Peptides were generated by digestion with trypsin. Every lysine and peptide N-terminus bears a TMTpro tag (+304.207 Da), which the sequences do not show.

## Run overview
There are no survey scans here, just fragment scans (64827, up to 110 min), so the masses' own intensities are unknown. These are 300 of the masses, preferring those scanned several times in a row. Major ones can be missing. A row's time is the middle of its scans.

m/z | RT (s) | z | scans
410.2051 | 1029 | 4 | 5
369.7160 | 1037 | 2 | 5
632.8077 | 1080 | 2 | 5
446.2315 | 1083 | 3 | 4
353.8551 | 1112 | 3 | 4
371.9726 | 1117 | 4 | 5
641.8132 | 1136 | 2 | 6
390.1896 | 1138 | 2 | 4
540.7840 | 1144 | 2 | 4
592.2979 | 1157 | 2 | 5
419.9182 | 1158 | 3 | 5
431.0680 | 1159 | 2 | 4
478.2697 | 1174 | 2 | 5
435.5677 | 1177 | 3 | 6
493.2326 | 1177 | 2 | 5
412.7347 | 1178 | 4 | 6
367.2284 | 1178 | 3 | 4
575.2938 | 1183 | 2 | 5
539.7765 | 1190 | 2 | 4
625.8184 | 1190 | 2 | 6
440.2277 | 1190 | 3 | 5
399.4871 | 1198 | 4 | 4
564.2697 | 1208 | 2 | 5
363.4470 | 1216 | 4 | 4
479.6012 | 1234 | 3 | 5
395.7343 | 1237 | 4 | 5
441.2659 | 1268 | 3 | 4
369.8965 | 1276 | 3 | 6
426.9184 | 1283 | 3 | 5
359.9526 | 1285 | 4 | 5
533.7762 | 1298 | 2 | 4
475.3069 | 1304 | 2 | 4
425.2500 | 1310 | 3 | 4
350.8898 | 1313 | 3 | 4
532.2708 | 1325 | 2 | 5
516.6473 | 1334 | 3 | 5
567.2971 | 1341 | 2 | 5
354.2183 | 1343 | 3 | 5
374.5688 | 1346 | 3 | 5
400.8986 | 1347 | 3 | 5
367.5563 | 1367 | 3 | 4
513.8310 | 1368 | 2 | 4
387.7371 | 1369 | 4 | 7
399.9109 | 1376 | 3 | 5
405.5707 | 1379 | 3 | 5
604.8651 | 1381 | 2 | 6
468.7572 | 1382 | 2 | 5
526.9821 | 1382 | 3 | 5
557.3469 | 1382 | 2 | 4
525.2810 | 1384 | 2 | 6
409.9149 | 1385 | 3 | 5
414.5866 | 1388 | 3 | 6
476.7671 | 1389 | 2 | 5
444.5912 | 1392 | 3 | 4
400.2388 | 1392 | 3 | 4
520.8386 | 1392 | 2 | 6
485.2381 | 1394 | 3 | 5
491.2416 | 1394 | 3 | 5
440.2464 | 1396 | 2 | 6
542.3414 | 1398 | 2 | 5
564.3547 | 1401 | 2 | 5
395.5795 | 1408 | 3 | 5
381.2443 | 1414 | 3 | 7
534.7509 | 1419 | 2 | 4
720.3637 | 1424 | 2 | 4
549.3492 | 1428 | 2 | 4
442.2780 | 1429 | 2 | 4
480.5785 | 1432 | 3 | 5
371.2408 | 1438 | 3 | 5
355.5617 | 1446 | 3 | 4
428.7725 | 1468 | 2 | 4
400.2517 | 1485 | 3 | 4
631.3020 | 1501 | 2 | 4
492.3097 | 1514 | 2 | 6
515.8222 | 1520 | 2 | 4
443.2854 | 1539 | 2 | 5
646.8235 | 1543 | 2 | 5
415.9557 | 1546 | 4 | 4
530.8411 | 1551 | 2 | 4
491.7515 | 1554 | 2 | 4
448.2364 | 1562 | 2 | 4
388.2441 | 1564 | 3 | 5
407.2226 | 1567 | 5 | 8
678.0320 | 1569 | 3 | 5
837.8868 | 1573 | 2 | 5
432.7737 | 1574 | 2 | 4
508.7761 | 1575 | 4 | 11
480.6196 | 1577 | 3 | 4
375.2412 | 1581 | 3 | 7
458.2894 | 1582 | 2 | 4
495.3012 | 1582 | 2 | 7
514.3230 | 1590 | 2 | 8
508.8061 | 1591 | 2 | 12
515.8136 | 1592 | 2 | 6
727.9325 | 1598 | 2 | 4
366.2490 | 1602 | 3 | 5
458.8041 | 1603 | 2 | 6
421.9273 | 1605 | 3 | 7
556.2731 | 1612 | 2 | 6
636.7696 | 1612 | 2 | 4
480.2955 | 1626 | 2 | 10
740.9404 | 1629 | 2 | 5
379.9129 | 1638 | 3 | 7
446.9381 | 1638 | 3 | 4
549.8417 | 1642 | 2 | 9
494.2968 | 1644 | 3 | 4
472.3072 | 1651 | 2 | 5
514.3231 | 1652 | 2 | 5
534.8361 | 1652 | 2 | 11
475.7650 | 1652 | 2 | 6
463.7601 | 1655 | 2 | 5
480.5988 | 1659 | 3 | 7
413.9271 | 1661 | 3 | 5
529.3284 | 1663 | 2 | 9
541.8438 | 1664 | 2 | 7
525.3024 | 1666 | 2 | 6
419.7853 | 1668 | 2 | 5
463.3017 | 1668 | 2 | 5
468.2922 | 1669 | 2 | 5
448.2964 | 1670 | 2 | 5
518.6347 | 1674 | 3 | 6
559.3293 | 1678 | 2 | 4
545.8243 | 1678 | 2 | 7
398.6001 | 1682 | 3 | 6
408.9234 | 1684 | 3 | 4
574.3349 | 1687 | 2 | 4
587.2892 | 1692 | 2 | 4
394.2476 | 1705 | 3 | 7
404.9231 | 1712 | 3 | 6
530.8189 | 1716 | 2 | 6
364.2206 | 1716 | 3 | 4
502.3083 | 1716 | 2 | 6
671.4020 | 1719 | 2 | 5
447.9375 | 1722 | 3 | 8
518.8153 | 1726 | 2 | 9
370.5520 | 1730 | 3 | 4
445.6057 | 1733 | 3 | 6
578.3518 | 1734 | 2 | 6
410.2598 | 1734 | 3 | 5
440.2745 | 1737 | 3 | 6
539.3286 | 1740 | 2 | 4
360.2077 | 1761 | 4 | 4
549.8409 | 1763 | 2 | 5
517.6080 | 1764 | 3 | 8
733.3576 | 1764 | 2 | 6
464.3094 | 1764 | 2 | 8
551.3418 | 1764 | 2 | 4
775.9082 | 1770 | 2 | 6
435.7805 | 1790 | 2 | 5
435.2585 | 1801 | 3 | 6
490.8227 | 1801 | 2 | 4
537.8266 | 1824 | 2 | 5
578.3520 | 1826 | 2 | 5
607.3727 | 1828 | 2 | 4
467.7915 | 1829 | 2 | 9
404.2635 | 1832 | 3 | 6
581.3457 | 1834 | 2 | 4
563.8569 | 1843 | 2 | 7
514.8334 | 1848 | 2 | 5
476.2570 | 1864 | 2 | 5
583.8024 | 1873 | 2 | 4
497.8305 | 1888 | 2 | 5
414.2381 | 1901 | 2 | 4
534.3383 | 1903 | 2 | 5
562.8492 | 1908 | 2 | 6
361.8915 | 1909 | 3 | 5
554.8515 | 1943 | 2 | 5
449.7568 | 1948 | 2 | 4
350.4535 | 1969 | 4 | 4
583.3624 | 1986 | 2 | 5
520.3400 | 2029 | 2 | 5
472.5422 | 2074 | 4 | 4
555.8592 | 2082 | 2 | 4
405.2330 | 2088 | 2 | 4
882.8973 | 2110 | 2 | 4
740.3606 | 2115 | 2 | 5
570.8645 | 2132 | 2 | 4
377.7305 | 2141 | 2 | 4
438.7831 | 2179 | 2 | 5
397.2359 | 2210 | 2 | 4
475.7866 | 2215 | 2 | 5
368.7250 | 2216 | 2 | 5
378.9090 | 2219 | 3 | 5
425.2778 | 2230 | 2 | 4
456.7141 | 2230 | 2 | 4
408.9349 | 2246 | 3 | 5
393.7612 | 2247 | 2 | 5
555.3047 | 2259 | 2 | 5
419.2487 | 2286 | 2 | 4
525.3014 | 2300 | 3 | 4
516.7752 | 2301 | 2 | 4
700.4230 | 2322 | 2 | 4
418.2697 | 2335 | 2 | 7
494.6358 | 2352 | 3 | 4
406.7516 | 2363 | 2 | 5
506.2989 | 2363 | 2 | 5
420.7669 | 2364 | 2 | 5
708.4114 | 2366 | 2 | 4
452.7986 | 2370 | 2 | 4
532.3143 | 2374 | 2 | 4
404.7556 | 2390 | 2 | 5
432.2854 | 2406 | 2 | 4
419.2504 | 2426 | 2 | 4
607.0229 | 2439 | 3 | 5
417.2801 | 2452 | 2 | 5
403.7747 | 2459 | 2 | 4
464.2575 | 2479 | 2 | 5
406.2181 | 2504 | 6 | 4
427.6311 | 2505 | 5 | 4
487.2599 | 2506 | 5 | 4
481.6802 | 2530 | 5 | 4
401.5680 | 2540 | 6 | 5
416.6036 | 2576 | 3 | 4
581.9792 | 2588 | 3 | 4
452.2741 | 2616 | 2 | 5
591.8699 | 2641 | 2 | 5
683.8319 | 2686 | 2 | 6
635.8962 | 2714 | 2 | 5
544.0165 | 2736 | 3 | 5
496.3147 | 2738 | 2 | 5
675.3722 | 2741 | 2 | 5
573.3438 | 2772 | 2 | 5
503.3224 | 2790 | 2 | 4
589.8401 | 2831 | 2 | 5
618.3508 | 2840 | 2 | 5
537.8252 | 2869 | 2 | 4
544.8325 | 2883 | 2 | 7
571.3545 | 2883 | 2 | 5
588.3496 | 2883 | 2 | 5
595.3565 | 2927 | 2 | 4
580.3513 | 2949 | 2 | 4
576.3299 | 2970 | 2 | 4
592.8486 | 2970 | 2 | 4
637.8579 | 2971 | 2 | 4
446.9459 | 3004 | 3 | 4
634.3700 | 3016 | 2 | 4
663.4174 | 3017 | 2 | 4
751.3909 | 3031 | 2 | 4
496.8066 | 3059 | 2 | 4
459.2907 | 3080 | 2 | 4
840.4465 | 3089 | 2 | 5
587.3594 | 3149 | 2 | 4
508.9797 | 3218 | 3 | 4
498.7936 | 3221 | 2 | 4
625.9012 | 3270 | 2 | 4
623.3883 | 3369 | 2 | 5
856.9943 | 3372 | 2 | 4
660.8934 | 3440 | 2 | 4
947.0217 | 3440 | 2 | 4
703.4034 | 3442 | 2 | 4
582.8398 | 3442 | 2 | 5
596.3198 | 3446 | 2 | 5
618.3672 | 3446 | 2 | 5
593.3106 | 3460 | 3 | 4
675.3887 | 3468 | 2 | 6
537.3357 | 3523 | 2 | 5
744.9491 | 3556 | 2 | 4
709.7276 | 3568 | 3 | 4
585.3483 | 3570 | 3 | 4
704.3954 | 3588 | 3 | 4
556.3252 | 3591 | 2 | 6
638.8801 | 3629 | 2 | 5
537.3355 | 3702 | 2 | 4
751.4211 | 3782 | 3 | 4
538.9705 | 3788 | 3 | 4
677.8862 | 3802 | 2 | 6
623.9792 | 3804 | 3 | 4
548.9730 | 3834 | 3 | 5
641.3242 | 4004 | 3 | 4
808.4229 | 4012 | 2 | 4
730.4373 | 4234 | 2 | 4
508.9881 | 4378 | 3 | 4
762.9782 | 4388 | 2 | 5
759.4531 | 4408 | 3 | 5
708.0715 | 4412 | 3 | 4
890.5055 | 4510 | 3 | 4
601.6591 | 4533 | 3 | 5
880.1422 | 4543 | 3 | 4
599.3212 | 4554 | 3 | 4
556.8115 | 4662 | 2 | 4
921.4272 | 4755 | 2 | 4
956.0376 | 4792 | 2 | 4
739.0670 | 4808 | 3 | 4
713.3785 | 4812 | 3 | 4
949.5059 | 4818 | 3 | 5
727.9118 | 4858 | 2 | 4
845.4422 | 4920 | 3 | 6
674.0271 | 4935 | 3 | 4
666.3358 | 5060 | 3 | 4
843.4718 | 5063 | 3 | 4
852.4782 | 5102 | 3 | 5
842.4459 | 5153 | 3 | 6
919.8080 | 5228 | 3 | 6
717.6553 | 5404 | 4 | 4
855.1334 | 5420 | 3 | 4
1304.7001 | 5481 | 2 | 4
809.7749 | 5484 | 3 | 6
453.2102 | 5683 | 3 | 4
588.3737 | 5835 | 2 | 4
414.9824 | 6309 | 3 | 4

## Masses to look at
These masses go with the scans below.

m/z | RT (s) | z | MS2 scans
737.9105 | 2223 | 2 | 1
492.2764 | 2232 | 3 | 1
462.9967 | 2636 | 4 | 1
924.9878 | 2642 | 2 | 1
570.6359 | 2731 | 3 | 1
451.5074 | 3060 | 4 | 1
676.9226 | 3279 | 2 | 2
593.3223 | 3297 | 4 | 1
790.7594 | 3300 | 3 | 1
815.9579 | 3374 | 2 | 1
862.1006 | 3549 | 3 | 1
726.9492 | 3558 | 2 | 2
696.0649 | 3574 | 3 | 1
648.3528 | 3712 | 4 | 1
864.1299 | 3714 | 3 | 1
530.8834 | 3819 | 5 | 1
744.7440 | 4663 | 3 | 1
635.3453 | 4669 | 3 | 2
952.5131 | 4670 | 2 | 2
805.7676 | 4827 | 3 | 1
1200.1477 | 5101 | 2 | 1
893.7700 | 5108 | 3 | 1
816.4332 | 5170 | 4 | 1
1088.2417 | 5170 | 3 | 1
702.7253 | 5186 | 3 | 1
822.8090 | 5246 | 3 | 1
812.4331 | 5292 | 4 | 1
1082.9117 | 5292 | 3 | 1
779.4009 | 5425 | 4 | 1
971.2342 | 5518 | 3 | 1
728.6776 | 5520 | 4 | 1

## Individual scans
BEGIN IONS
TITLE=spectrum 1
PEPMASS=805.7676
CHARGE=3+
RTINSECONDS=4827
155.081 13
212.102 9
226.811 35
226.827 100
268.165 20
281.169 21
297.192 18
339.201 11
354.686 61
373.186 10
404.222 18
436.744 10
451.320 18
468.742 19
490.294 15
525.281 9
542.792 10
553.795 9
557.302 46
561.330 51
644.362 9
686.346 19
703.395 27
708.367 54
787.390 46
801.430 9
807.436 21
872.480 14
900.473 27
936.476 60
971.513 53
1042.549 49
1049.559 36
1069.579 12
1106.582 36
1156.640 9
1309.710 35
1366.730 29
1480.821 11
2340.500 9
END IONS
Peptide call: GQAM[Oxidation]VEIGPGLAALTEPVGER - very high, 99%
Explained peaks:
- 155.081: int GP
- 212.102: int GPG
- 268.165: int IGP
- 339.201: int PGLA
- 490.294: b2
- 557.302: y5
- 561.330: b3
- 686.346: y6
- 708.367: b4
- 787.390: y7
- 807.436: b5
- 872.480: b6-CH4SO
- 900.473: y8
- 936.476: b6
- 971.513: y9
- 1042.549: y10
- 1049.559: b7
- 1106.582: b8
- 1309.710: y13
- 1366.730: y14

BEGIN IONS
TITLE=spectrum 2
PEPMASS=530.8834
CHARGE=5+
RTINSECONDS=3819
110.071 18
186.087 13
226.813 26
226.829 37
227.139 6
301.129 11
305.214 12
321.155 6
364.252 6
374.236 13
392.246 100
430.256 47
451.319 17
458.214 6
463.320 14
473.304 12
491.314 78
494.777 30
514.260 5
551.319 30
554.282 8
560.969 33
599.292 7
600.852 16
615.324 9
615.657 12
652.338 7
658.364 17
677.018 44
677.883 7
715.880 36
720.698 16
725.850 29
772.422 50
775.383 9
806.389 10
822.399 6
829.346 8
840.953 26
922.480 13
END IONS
Peptide call: SVMGQYHLDDVLEHRDK - very high, 99%
Explained peaks:
- 110.071: imm H
- 186.087: int GQ
- 301.129: int YH
- 305.214: intact tag
- 364.252: a1
- 392.246: b1
- 430.256: y4++
- 451.319: y1
- 463.320: a2
- 473.304: b2-H2O
- 491.314: b2
- 494.777: y5++
- 551.319: y6++
- 554.282: b7++
- 560.969: y11+++
- 600.852: y7++
- 615.324: y12+++
- 615.657: y12+++ iso1
- 658.364: y8++
- 677.018: y14+++
- 715.880: y9++
- 720.698: y15+++
- 725.850: b10++
- 772.422: y10++
- 775.383: b11++
- 840.953: y11++
- 922.480: y12++

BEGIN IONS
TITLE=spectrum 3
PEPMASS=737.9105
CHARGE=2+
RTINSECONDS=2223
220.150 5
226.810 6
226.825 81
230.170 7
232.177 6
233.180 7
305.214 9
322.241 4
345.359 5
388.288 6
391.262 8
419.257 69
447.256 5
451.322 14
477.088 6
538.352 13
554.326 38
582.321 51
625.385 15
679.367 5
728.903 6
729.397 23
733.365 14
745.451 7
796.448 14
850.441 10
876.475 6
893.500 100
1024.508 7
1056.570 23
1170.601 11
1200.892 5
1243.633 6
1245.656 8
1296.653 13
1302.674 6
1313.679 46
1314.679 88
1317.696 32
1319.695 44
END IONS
Peptide call: NYPGNSSK - very high, 99%
Explained peaks:
- 305.214: intact tag
- 391.262: a1
- 419.257: b1
- 447.256: y6++
- 451.322: y1
- 538.352: y2
- 554.326: a2
- 582.321: b2
- 625.385: y3
- 679.367: b3
- 728.903: precursor-H2O++
- 729.397: precursor-NH3++
- 796.448: y5
- 850.441: b5
- 876.475: y6-NH3
- 893.500: y6
- 1024.508: b7
- 1056.570: y7

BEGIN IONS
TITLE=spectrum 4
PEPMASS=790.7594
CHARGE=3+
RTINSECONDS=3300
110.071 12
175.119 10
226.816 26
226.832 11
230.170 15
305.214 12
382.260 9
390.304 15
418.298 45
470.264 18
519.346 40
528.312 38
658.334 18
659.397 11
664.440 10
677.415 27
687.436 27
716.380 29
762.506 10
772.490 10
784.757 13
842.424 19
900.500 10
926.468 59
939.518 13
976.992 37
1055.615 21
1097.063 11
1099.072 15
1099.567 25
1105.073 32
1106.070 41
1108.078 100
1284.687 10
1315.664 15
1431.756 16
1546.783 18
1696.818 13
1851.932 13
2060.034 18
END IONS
Peptide call: ITPAHDFNDYEVGKR - very high, 99%
Explained peaks:
- 110.071: imm H
- 175.119: y1
- 305.214: intact tag
- 382.260: y4++
- 390.304: a1
- 418.298: b1
- 470.264: b6++
- 519.346: b2
- 528.312: y6++
- 658.334: b9++
- 664.440: y3
- 687.436: b4
- 716.380: y9++
- 784.757: precursor-H2O+++
- 842.424: y11++
- 926.468: y13++
- 939.518: b6
- 976.992: y14++
- 1055.615: y6
- 1284.687: y8
- 1315.664: b9
- 1431.756: y9
- 1546.783: y10
- 1851.932: y13

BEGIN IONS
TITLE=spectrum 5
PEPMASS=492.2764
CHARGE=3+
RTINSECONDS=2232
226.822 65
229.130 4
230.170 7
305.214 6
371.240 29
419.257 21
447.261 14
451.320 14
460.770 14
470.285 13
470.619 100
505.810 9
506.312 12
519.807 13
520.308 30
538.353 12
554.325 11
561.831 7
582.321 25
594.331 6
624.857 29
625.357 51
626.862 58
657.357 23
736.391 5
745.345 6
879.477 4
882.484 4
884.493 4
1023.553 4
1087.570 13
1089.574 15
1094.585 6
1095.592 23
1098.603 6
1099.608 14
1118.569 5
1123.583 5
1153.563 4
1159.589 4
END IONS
Same neutral mass as scan 3, at another charge and at about the same time. Shared peaks include scan 3's b1, b2, y1 and y2.
Peptide call: NYPGNSSK - high, 90%
Explained peaks:
- 305.214: intact tag
- 419.257: b1
- 451.320: y1
- 538.353: y2
- 554.325: a2
- 582.321: b2
- 736.391: b4

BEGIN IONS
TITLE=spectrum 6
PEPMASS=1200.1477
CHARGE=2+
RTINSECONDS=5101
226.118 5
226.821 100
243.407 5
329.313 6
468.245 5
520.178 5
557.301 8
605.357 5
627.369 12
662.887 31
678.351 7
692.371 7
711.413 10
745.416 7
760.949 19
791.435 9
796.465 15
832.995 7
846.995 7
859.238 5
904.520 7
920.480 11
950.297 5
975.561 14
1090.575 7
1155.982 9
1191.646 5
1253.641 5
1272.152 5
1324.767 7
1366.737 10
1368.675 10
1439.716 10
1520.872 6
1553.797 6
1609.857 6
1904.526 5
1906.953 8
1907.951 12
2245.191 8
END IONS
Against scan 1, the neutral mass is about 16.00 Da lighter. Shared peaks include scan 1's y5 and y14. Shifted by that mass: that scan's b4 to 692.371, b5 to 791.435, b6 to 920.480, b8 to 1090.575.
Peptide call: GQAMVEIGPGLAALTEPVGER - high, 90%
Explained peaks:
- 557.301: y5
- 692.371: b4
- 791.435: b5
- 920.480: b6
- 1090.575: b8
- 1191.646: precursor-NH3++
- 1366.737: y14

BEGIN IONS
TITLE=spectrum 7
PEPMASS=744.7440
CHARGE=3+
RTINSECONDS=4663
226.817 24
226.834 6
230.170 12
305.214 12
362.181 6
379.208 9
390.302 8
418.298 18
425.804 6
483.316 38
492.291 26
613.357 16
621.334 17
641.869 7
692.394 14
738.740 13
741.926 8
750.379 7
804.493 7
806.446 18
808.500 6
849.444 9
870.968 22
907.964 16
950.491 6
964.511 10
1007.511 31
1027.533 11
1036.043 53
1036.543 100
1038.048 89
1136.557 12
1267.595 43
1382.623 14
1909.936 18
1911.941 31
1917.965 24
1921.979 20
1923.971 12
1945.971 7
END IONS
Peptide call: IKDMEGTVEEIGFR - very high, 99%
Explained peaks:
- 305.214: intact tag
- 362.181: y3-NH3
- 379.208: y3
- 390.302: a1
- 418.298: b1
- 425.804: b2++
- 483.316: b3++
- 492.291: y4
- 613.357: b5++
- 621.334: y5
- 641.869: b6++
- 692.394: b7++
- 738.740: precursor-H2O+++
- 741.926: b8++
- 750.379: y6
- 806.446: b9++
- 849.444: y7
- 870.968: b10++
- 907.964: y13++
- 950.491: y8
- 1007.511: y9
- 1136.557: y10
- 1267.595: y11
- 1382.623: y12

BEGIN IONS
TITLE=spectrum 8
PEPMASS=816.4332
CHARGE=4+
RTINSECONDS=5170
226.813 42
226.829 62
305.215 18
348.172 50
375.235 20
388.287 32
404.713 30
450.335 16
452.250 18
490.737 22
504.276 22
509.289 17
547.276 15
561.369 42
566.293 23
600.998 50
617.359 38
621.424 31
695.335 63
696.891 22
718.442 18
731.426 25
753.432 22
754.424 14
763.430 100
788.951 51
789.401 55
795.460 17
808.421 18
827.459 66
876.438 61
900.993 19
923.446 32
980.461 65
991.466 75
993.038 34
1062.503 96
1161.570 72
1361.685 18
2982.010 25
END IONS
Peptide call: M[Oxidation]NELDGIKQFTTVVADSGDIESIR - very high, 99%
Explained peaks:
- 305.215: intact tag
- 375.235: y3
- 452.250: b1
- 504.276: y4
- 561.369: int KQ
- 566.293: b2
- 617.359: y5
- 695.335: b3
- 718.442: int DGIK
- 754.424: b8-H2O++
- 763.430: b8++
- 789.401: y7
- 808.421: b4
- 827.459: b9++
- 876.438: y8
- 900.993: b10++
- 923.446: b5
- 980.461: b6
- 991.466: y9
- 993.038: b12-H2O++
- 1062.503: y10
- 1161.570: y11
- 1361.685: y13

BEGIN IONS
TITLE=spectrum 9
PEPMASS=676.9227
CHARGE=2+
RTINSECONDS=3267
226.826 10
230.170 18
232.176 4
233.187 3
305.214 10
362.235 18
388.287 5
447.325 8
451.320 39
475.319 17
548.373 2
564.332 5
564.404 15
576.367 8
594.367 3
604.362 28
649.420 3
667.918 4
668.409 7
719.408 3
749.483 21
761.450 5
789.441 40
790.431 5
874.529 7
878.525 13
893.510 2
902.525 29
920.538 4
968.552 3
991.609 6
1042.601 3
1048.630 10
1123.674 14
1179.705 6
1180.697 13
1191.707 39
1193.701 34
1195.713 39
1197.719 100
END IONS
Peptide call: GIEANIK - very high, 98%
Explained peaks:
- 305.214: intact tag
- 362.235: b1
- 447.325: a2
- 451.320: y1
- 475.319: b2
- 564.404: y2
- 576.367: a3
- 604.362: b3
- 667.918: precursor-H2O++
- 668.409: precursor-NH3++
- 749.483: y4
- 761.450: a5
- 789.441: b5
- 874.529: a6
- 878.525: y5
- 902.525: b6
- 991.609: y6

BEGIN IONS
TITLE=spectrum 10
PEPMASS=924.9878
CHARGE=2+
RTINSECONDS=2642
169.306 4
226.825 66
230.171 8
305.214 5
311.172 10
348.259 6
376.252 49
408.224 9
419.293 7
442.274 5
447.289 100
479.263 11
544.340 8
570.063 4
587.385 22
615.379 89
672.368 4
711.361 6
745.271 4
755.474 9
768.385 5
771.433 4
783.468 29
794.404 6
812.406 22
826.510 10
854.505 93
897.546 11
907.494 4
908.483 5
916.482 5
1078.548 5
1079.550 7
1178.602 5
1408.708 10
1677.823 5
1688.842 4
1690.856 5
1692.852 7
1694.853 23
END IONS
Peptide call: HTEVHNFIYQTR - high, 90%
Explained peaks:
- 305.214: intact tag
- 442.274: b1
- 672.368: b3
- 771.433: b4
- 908.483: b5
- 916.482: precursor-NH3++
- 1078.548: y8

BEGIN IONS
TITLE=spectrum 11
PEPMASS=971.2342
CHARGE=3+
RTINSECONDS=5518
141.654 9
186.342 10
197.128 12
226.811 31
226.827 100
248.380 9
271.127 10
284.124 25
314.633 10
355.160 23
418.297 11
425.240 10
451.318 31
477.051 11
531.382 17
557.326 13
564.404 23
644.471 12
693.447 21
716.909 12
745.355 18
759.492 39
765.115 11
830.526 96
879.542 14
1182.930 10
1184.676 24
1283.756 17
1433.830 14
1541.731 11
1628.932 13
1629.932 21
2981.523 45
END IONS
Peptide call: LLLDAPEGAVPVPVLDESVELK - very high, 99%
Explained peaks:
- 197.128: int VP
- 284.124: int DAP
- 355.160: int APEG
- 418.297: b1
- 425.240: int PVLD
- 451.318: y1
- 531.382: b2
- 564.404: y2
- 644.471: b3
- 693.447: y3
- 716.909: y10++
- 759.492: b4
- 830.526: b5
- 879.542: y5
- 1184.676: b9
- 1283.756: b10
- 1628.932: y12
- 1629.932: y12 iso1

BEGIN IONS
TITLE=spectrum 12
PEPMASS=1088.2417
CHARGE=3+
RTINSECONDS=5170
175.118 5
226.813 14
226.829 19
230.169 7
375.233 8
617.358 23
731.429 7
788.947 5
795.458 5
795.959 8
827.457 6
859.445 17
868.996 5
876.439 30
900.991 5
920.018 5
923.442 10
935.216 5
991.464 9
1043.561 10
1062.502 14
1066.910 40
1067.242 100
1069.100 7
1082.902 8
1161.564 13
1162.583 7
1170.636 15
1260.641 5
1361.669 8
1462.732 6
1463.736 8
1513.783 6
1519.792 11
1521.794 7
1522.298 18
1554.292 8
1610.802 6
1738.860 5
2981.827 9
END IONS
Same neutral mass as scan 8, in a different charge state and at about the same time. Shared peaks include that scan's b9++, b10++, y3, y5, y8, y9, y10 and y11.
Peptide call: M[Oxidation]NELDGIKQFTTVVADSGDIESIR - very high, 99%
Explained peaks:
- 175.118: y1
- 375.233: y3
- 617.358: y5
- 827.457: b9++
- 859.445: b5-CH4SO
- 876.439: y8
- 900.991: b10++
- 923.442: b5
- 991.464: y9
- 1062.502: y10
- 1066.910: precursor-CH4SO+++
- 1067.242: precursor-CH4SO+++ iso1
- 1161.564: y11
- 1170.636: y19++
- 1260.641: y12
- 1462.732: y14
- 1463.736: y14 iso1

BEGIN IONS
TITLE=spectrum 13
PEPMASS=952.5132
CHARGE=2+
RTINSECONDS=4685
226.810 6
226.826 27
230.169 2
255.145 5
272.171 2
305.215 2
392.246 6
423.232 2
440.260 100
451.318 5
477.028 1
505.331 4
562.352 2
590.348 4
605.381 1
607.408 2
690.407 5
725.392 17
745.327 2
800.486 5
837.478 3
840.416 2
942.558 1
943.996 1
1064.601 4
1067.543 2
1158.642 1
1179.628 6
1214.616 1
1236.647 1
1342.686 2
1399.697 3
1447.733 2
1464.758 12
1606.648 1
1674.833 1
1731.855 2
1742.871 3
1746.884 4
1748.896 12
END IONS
Peptide call: SLGQFNLDGIN[Deamidated]PAPR - very high, 99%
Explained peaks:
- 255.145: y2-NH3
- 272.171: y2
- 305.215: intact tag
- 392.246: b1
- 423.232: y4-NH3
- 440.260: y4
- 505.331: b2
- 562.352: b3
- 690.407: b4
- 725.392: y7
- 837.478: b5
- 840.416: y8
- 943.996: precursor-NH3++
- 1064.601: b7
- 1067.543: y10
- 1179.628: b8
- 1214.616: y11
- 1236.647: b9
- 1342.686: y12
- 1399.697: y13
- 1447.733: b11-NH3
- 1464.758: b11

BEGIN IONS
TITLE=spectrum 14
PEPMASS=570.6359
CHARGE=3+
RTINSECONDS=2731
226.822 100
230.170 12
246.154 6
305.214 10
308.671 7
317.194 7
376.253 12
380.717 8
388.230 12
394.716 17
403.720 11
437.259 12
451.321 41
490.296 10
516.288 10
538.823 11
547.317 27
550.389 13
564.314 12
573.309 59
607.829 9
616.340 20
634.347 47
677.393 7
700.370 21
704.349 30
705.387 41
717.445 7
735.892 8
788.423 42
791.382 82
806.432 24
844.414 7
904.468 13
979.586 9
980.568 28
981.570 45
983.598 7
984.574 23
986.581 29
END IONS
Peptide call: AGGGSATLSMGQAAAR - very high, 99%
Explained peaks:
- 246.154: y2
- 305.214: intact tag
- 317.194: y3
- 376.253: b1
- 388.230: y4
- 490.296: b3
- 516.288: y5
- 547.317: b4
- 573.309: y6
- 616.340: b5-H2O
- 634.347: b5
- 677.393: a6
- 704.349: y7
- 705.387: b6
- 788.423: b7-H2O
- 791.382: y8
- 806.432: b7
- 904.468: y9

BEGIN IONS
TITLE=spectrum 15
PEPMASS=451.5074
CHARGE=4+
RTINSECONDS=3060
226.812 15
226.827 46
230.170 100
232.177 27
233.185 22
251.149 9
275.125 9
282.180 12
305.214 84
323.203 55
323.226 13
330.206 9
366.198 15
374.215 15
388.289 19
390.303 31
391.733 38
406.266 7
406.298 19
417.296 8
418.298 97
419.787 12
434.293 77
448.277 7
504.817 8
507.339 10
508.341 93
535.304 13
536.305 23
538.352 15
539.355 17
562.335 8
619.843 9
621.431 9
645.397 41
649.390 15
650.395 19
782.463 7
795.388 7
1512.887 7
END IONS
Peptide call: IM[Oxidation]DDLIHHGK - very high, 99%
Explained peaks:
- 251.149: int IH
- 275.125: int HH
- 305.214: intact tag
- 323.203: y3++
- 390.303: a1
- 391.733: y4++
- 418.298: b1
- 434.293: y1-NH3
- 448.277: y5++
- 504.817: y6++
- 508.341: y2
- 562.335: y7++
- 619.843: y8++
- 645.397: y3
- 782.463: y4
- 795.388: b4

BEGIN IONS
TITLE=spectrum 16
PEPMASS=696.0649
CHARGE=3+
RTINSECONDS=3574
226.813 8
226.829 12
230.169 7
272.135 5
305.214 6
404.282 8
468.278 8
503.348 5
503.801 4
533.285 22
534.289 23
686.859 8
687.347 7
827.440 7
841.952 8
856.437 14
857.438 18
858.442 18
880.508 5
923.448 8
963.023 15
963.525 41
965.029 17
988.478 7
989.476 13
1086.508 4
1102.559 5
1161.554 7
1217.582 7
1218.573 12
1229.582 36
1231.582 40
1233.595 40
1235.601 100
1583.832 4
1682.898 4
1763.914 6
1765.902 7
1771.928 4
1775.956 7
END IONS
Peptide call: VVTFEAEGEVNRK - high, 90%
Explained peaks:
- 305.214: intact tag
- 404.282: b1
- 503.348: b2
- 503.801: y6++
- 841.952: y12++
- 880.508: b5
- 1583.832: y11
- 1682.898: y12

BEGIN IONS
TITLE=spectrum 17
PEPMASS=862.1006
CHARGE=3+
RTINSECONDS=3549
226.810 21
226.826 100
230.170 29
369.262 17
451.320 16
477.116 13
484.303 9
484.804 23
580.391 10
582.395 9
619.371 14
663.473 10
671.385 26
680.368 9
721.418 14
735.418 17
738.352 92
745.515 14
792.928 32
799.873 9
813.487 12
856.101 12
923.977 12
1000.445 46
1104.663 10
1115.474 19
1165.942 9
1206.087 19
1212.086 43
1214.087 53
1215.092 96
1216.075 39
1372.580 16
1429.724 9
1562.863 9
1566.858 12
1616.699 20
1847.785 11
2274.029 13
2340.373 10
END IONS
Peptide call: KGSSPFEQDFDSQNYAR - high, 90%
Explained peaks:
- 369.262: b1++
- 484.804: b4++
- 671.385: b7++
- 735.418: b8++
- 738.352: y6
- 792.928: b9++
- 856.101: precursor-H2O+++
- 923.977: b11++
- 1000.445: y8
- 1115.474: y9
- 1372.580: y11
- 1616.699: y13
- 1847.785: y16

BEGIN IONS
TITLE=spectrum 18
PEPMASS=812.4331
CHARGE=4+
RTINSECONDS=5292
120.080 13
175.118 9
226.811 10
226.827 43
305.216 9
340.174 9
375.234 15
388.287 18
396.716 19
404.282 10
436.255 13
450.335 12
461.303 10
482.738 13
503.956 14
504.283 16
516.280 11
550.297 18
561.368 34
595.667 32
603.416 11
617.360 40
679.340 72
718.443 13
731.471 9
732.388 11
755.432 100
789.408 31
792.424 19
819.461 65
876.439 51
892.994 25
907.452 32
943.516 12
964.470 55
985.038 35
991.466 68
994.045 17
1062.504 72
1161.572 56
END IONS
Relative to scan 12, this peptide measures about 16.00 Da lighter. Recurring here: scan 12's y1, y3, y5, y8, y9, y10 and y11. Moved by the same mass, divided by the ion's charge: scan 12's b5 to 907.452, b9++ to 819.461, b10++ to 892.994.
Peptide call: MNELDGIKQFTTVVADSGDIESIR - very high, 99%
Explained peaks:
- 120.080: imm F
- 175.118: y1
- 305.216: intact tag
- 375.234: y3
- 436.255: b1
- 550.297: b2
- 561.368: int KQ
- 603.416: int GIK
- 617.360: y5
- 679.340: b3
- 718.443: int DGIK
- 731.471: int GIKQ
- 732.388: y6
- 755.432: b8++
- 789.408: y7
- 792.424: b4
- 819.461: b9++
- 876.439: y8
- 892.994: b10++
- 907.452: b5
- 943.516: b11++
- 964.470: b6
- 985.038: b12-H2O++
- 991.466: y9
- 994.045: b12++
- 1062.504: y10
- 1161.572: y11

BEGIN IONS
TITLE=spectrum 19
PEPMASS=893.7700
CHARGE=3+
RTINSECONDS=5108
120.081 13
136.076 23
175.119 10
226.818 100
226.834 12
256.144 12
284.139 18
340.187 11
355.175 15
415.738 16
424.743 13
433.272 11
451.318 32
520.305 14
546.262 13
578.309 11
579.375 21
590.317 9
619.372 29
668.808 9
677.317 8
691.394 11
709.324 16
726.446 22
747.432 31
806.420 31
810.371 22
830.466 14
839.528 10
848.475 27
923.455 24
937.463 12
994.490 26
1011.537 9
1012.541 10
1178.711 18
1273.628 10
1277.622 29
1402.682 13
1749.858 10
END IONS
Peptide call: QSVQTYFDEPWALTYANADR - very high, 99%
Explained peaks:
- 120.081: imm F
- 136.076: imm Y
- 175.119: y1
- 256.144: int PW-CO
- 284.139: int PW
- 355.175: int PWA
- 433.272: b1
- 520.305: b2
- 546.262: y5
- 619.372: b3
- 709.324: y6
- 747.432: b4
- 810.371: y7
- 830.466: b5-H2O
- 848.475: b5
- 923.455: y8
- 994.490: y9
- 1011.537: b6
- 1012.541: b6 iso1
- 1273.628: b8
- 1277.622: y11
- 1402.682: b9

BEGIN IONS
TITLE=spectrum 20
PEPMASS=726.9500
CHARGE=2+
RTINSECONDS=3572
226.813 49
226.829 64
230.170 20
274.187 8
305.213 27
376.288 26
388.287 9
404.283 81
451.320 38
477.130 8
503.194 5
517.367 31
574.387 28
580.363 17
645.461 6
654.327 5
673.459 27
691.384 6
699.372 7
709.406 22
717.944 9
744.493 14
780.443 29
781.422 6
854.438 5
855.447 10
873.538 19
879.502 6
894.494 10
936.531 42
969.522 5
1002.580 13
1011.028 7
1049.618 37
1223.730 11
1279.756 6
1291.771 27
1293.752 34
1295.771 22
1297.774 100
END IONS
Peptide call: VIGVAEEK - very high, 99%
Explained peaks:
- 305.213: intact tag
- 376.288: a1
- 404.283: b1
- 451.320: y1
- 517.367: b2
- 574.387: b3
- 580.363: y2
- 645.461: a4
- 673.459: b4
- 709.406: y3
- 717.944: precursor-H2O++
- 744.493: b5
- 780.443: y4
- 873.538: b6
- 936.531: y6
- 1002.580: b7
- 1049.618: y7

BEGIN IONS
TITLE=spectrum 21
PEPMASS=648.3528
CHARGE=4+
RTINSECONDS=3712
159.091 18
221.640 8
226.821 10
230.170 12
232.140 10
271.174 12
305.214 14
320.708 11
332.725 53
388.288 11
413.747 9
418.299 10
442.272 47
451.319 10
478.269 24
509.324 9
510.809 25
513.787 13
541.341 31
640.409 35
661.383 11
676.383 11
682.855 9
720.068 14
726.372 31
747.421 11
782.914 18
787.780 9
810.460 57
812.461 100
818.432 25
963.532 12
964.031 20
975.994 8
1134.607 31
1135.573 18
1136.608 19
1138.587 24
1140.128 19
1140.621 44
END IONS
Peptide call: HVVWEALSNDDVREGQK - very high, 99%
Explained peaks:
- 159.091: imm W
- 221.640: b1++
- 271.174: b2++
- 305.214: intact tag
- 320.708: b3++
- 413.747: b4++
- 442.272: b1
- 451.319: y1
- 478.269: b5++
- 510.809: y6++
- 513.787: b6++
- 541.341: b2
- 640.409: b3
- 682.855: y9++
- 726.372: y10++
- 782.914: y11++
- 818.432: y12++
- 975.994: y14++

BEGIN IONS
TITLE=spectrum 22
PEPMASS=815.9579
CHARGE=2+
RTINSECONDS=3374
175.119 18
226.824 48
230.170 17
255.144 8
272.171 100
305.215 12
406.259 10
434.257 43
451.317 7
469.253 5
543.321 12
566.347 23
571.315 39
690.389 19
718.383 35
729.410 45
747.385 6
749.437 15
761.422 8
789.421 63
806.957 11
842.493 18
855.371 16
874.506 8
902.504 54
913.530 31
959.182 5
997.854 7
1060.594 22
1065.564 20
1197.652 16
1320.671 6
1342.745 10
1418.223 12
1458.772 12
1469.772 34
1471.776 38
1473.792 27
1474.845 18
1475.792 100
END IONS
Peptide call: EHFAIYKD - very high, 99%
Explained peaks:
- 305.215: intact tag
- 406.259: a1
- 434.257: b1
- 469.253: int HFAI
- 543.321: a2
- 566.347: y2
- 571.315: b2
- 690.389: a3
- 718.383: b3
- 729.410: y3
- 749.437: b7++
- 761.422: a4
- 789.421: b4
- 806.957: precursor-H2O++
- 842.493: y4
- 874.506: a5
- 902.504: b5
- 913.530: y5
- 1060.594: y6
- 1065.564: b6
- 1197.652: y7

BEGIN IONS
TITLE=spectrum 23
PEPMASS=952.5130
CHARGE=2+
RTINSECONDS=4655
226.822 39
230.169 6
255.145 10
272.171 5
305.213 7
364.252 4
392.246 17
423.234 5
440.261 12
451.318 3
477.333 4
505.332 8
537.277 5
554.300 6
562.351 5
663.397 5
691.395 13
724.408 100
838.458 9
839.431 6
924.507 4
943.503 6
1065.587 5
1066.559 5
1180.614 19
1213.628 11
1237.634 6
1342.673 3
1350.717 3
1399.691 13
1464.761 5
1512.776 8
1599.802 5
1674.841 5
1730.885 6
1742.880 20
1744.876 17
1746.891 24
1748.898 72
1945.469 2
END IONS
The same precursor as scan 13. A modification may sit on another residue here, which would move the fragments between the two sites. The peaks in common include scan 13's b1, b2, b3, b11, y2, y4, y12 and y13.
Peptide call: SLGQ[Deamidated]FNLDGINPAPR - very high, 99%
Explained peaks:
- 255.145: y2-NH3
- 272.171: y2
- 305.213: intact tag
- 364.252: a1
- 392.246: b1
- 423.234: y4-NH3
- 440.261: y4
- 477.333: a2
- 505.332: b2
- 537.277: y5-NH3
- 554.300: y5
- 562.351: b3
- 663.397: a4
- 691.395: b4
- 724.408: y7
- 838.458: b5
- 839.431: y8
- 943.503: precursor-H2O++
- 1065.587: b7
- 1066.559: y10
- 1180.614: b8
- 1213.628: y11
- 1237.634: b9
- 1342.673: y12
- 1350.717: b10
- 1399.691: y13
- 1464.761: b11
- 1512.776: y14

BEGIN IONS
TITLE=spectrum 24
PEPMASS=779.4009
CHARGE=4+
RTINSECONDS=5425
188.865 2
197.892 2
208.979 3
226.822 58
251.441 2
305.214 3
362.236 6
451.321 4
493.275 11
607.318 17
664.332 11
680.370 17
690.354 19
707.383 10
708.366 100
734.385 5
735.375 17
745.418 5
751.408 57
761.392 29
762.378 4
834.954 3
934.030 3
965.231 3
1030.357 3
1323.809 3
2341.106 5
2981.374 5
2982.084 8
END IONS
Peptide call: unassigned

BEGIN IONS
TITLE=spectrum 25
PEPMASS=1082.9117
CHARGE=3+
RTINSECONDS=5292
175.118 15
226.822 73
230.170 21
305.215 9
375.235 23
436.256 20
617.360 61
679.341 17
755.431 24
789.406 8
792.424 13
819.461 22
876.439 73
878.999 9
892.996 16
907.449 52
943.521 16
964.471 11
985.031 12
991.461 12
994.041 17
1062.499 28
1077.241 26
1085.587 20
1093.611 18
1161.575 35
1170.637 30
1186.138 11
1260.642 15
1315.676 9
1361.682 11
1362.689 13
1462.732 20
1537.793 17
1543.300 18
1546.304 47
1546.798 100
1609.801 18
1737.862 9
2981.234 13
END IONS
The same neutral mass as scan 18, at another charge and at about the same time. Recurring here: that scan's y1, y3, y5, y7, y8, y9, y10 and y11.
Peptide call: MNELDGIKQFTTVVADSGDIESIR - very high, 99%
Explained peaks:
- 175.118: y1
- 305.215: intact tag
- 375.235: y3
- 436.256: b1
- 617.360: y5
- 679.341: b3
- 755.431: b8++
- 789.406: y7
- 792.424: b4
- 819.461: b9++
- 876.439: y8
- 892.996: b10++
- 907.449: b5
- 943.521: b11++
- 964.471: b6
- 985.031: b12-H2O++
- 991.461: y9
- 994.041: b12++
- 1062.499: y10
- 1077.241: precursor-NH3+++
- 1085.587: y17++
- 1161.575: y11
- 1170.637: y19++
- 1186.138: b16++
- 1260.642: y12
- 1315.676: b19++
- 1361.682: y13
- 1362.689: y13 iso1
- 1462.732: y14
- 1609.801: y15
- 1737.862: y16

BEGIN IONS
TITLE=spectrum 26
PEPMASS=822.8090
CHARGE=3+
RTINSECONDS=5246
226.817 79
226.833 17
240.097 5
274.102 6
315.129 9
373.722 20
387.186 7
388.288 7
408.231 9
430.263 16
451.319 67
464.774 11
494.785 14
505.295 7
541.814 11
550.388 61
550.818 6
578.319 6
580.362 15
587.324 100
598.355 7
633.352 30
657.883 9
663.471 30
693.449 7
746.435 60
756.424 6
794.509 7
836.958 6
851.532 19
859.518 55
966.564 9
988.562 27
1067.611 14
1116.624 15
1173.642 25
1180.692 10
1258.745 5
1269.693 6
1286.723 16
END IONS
Peptide call: AEQLIEQGIITDGMIVK - very high, 99%
Explained peaks:
- 274.102: int TDG
- 315.129: int EQG
- 387.186: int ITDG
- 451.319: y1
- 505.295: b2
- 550.388: y2
- 633.352: b3
- 663.471: y3
- 746.435: b4
- 794.509: y4
- 851.532: y5
- 859.518: b5
- 966.564: y6
- 988.562: b6
- 1067.611: y7
- 1116.624: b7
- 1173.642: b8
- 1180.692: y8
- 1269.693: b9-NH3
- 1286.723: b9

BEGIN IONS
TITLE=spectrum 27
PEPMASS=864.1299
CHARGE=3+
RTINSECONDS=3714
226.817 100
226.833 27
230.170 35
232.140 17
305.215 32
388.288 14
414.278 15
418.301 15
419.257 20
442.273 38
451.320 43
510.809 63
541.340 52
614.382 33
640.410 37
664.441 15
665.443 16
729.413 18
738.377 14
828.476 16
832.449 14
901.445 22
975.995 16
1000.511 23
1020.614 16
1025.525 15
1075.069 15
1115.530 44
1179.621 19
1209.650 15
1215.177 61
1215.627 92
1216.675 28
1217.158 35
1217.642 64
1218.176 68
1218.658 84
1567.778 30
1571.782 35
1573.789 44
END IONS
The same neutral mass as scan 21, in a different charge state and at about the same time. The peaks in common include scan 21's b1, b2, b3, y1, y6++ and y14++.
Peptide call: HVVWEALSNDDVREGQK - high, 90%
Explained peaks:
- 305.215: intact tag
- 414.278: a1
- 442.273: b1
- 451.320: y1
- 510.809: y6++
- 541.340: b2
- 640.410: b3
- 975.995: y14++
- 1020.614: y6
- 1025.525: y15++
- 1075.069: y16++
Looks chimeric with: NMSTYVDYK (2+), giving y2 614.382, y3 729.413, b4 738.377, y4 828.476, b5 901.445, b6 1000.511, b7 1115.530, y7 1179.621

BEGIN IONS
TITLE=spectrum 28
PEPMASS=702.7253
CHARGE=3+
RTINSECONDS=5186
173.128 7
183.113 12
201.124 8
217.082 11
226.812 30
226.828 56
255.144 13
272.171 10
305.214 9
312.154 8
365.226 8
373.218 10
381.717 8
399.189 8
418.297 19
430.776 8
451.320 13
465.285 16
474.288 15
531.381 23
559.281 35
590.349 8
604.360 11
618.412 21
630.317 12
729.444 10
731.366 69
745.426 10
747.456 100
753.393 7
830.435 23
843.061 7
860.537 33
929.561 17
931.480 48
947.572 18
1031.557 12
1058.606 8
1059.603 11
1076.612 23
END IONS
Peptide call: ILSEISEVTVTAGETPR - very high, 99%
Explained peaks:
- 173.128: int LS-CO
- 183.113: int LS-H2O
- 201.124: int LS
- 217.082: int SE
- 255.144: y2-NH3
- 272.171: y2
- 305.214: intact tag
- 373.218: y3
- 418.297: b1
- 531.381: b2
- 559.281: y5
- 618.412: b3
- 630.317: y6
- 729.444: b4-H2O
- 731.366: y7
- 747.456: b4
- 830.435: y8
- 860.537: b5
- 929.561: b6-H2O
- 931.480: y9
- 947.572: b6
- 1058.606: b7-H2O
- 1076.612: b7

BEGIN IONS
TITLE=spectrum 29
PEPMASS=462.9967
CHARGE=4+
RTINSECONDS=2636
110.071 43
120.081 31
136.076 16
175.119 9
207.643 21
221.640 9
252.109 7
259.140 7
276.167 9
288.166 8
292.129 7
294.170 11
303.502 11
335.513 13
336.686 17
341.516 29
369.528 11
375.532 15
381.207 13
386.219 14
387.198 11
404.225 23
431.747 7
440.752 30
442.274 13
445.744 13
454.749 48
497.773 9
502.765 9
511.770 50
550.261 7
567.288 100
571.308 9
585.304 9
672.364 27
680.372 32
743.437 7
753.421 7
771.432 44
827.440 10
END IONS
The same neutral mass as scan 10, at another charge and at about the same time. Recurring here: that scan's b1, b3 and b4.
Peptide call: HTEVHNFIYQTR - very high, 99%
Explained peaks:
- 110.071: imm H
- 120.081: imm F
- 136.076: imm Y
- 175.119: y1
- 221.640: b1++
- 252.109: int HN
- 259.140: y2-NH3
- 276.167: y2
- 292.129: int YQ
- 303.502: b5+++
- 336.686: b3++
- 341.516: b6+++
- 386.219: b4++
- 387.198: y3-NH3
- 404.225: y3
- 442.274: b1
- 445.744: b5-H2O++
- 454.749: b5++
- 502.765: b6-H2O++
- 511.770: b6++
- 550.261: y4-NH3
- 567.288: y4
- 585.304: b7++
- 672.364: b3
- 680.372: y5
- 743.437: a4
- 753.421: b4-H2O
- 771.432: b4
- 827.440: y6

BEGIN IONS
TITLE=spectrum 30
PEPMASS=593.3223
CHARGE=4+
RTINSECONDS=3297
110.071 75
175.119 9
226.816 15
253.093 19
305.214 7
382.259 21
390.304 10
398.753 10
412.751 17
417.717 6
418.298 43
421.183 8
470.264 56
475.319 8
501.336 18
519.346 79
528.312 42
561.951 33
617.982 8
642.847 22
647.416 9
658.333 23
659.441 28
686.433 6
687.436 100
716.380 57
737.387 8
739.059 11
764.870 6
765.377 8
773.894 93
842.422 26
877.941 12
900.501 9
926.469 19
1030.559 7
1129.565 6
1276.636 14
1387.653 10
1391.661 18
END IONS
Same neutral mass as scan 4, at another charge and at about the same time. Shared peaks include scan 4's b6++, b9++, y1, y4++, y6++, y9++, y11++ and y13++.
Peptide call: ITPAHDFNDYEVGKR - very high, 99%
Explained peaks:
- 110.071: imm H
- 175.119: y1
- 253.093: int HD
- 305.214: intact tag
- 382.259: y4++
- 390.304: a1
- 412.751: b5++
- 418.298: b1
- 421.183: int PAHD
- 470.264: b6++
- 501.336: b2-H2O
- 519.346: b2
- 528.312: y6++
- 561.951: y11+++
- 617.982: y13+++
- 642.847: y8++
- 647.416: y3-NH3
- 658.333: b9++
- 659.441: a4
- 687.436: b4
- 716.380: y9++
- 765.377: y10-NH3++
- 773.894: y10++
- 842.422: y11++
- 877.941: y12++
- 926.469: y13++

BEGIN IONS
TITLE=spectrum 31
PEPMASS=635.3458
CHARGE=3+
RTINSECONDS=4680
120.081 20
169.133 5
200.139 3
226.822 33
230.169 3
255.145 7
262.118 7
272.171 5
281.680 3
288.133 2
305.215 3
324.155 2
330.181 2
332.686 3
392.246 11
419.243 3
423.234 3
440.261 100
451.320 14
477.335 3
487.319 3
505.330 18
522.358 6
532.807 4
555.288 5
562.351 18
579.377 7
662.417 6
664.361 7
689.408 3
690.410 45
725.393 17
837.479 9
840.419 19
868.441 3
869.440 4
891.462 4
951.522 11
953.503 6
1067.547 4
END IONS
The same neutral mass as scan 13, at another charge and at about the same time. Recurring here: scan 13's b3, b4, b5, y2, y4, y7, y8 and y10.
Peptide call: SLGQFNLDGIN[Deamidated]PAPR - very high, 99%
Explained peaks:
- 120.081: imm F
- 255.145: y2-NH3
- 262.118: int FN
- 272.171: y2
- 305.215: intact tag
- 392.246: b1
- 423.234: y4-NH3
- 440.261: y4
- 477.335: a2
- 487.319: b2-H2O
- 505.330: b2
- 555.288: y5
- 562.351: b3
- 662.417: a4
- 690.410: b4
- 725.393: y7
- 837.479: b5
- 840.419: y8
- 951.522: b6
- 953.503: y9
- 1067.547: y10

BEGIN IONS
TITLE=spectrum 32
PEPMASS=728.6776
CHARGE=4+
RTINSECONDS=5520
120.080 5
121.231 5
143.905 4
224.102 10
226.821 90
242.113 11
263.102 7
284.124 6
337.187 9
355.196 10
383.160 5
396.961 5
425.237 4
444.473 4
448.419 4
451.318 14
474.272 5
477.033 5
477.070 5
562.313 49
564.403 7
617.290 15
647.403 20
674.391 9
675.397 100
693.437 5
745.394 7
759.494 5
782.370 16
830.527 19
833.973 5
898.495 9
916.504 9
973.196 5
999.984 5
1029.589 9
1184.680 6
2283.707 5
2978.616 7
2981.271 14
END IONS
The same neutral mass as scan 11, at another charge and at about the same time. The peaks in common include scan 11's b4, b5, b9, y1 and y2.
Peptide call: LLLDAPEGAVPVPVLDESVELK - high, 90%
Explained peaks:
- 451.318: y1
- 562.313: y7++
- 564.403: y2
- 759.494: b4
- 830.527: b5
- 1184.680: b9

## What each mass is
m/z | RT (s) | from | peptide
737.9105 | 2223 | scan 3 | NYPGNSSK
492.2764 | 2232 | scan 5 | NYPGNSSK
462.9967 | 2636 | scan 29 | HTEVHNFIYQTR
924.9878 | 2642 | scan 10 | HTEVHNFIYQTR
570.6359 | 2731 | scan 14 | AGGGSATLSMGQAAAR
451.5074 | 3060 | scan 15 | IM[Oxidation]DDLIHHGK
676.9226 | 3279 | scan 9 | GIEANIK
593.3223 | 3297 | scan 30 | ITPAHDFNDYEVGKR
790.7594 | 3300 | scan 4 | ITPAHDFNDYEVGKR
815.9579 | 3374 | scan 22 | EHFAIYKD
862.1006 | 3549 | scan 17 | KGSSPFEQDFDSQNYAR
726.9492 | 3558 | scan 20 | VIGVAEEK
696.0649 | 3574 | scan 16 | VVTFEAEGEVNRK
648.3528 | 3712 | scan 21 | HVVWEALSNDDVREGQK
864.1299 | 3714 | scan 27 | HVVWEALSNDDVREGQK
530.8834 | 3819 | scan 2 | SVMGQYHLDDVLEHRDK
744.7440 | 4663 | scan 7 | IKDMEGTVEEIGFR
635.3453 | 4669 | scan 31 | SLGQFNLDGIN[Deamidated]PAPR
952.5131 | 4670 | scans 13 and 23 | SLGQ[Deamidated]FNLDGINPAPR
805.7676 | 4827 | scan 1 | GQAM[Oxidation]VEIGPGLAALTEPVGER
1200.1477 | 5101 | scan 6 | GQAMVEIGPGLAALTEPVGER
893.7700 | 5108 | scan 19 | QSVQTYFDEPWALTYANADR
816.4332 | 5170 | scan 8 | M[Oxidation]NELDGIKQFTTVVADSGDIESIR
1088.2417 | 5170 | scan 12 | M[Oxidation]NELDGIKQFTTVVADSGDIESIR
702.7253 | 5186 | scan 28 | ILSEISEVTVTAGETPR
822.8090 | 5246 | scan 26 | AEQLIEQGIITDGMIVK
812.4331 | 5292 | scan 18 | MNELDGIKQFTTVVADSGDIESIR
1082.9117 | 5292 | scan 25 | MNELDGIKQFTTVVADSGDIESIR
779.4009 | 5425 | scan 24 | unknown
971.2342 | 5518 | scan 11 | LLLDAPEGAVPVPVLDESVELK
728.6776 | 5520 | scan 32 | LLLDAPEGAVPVPVLDESVELK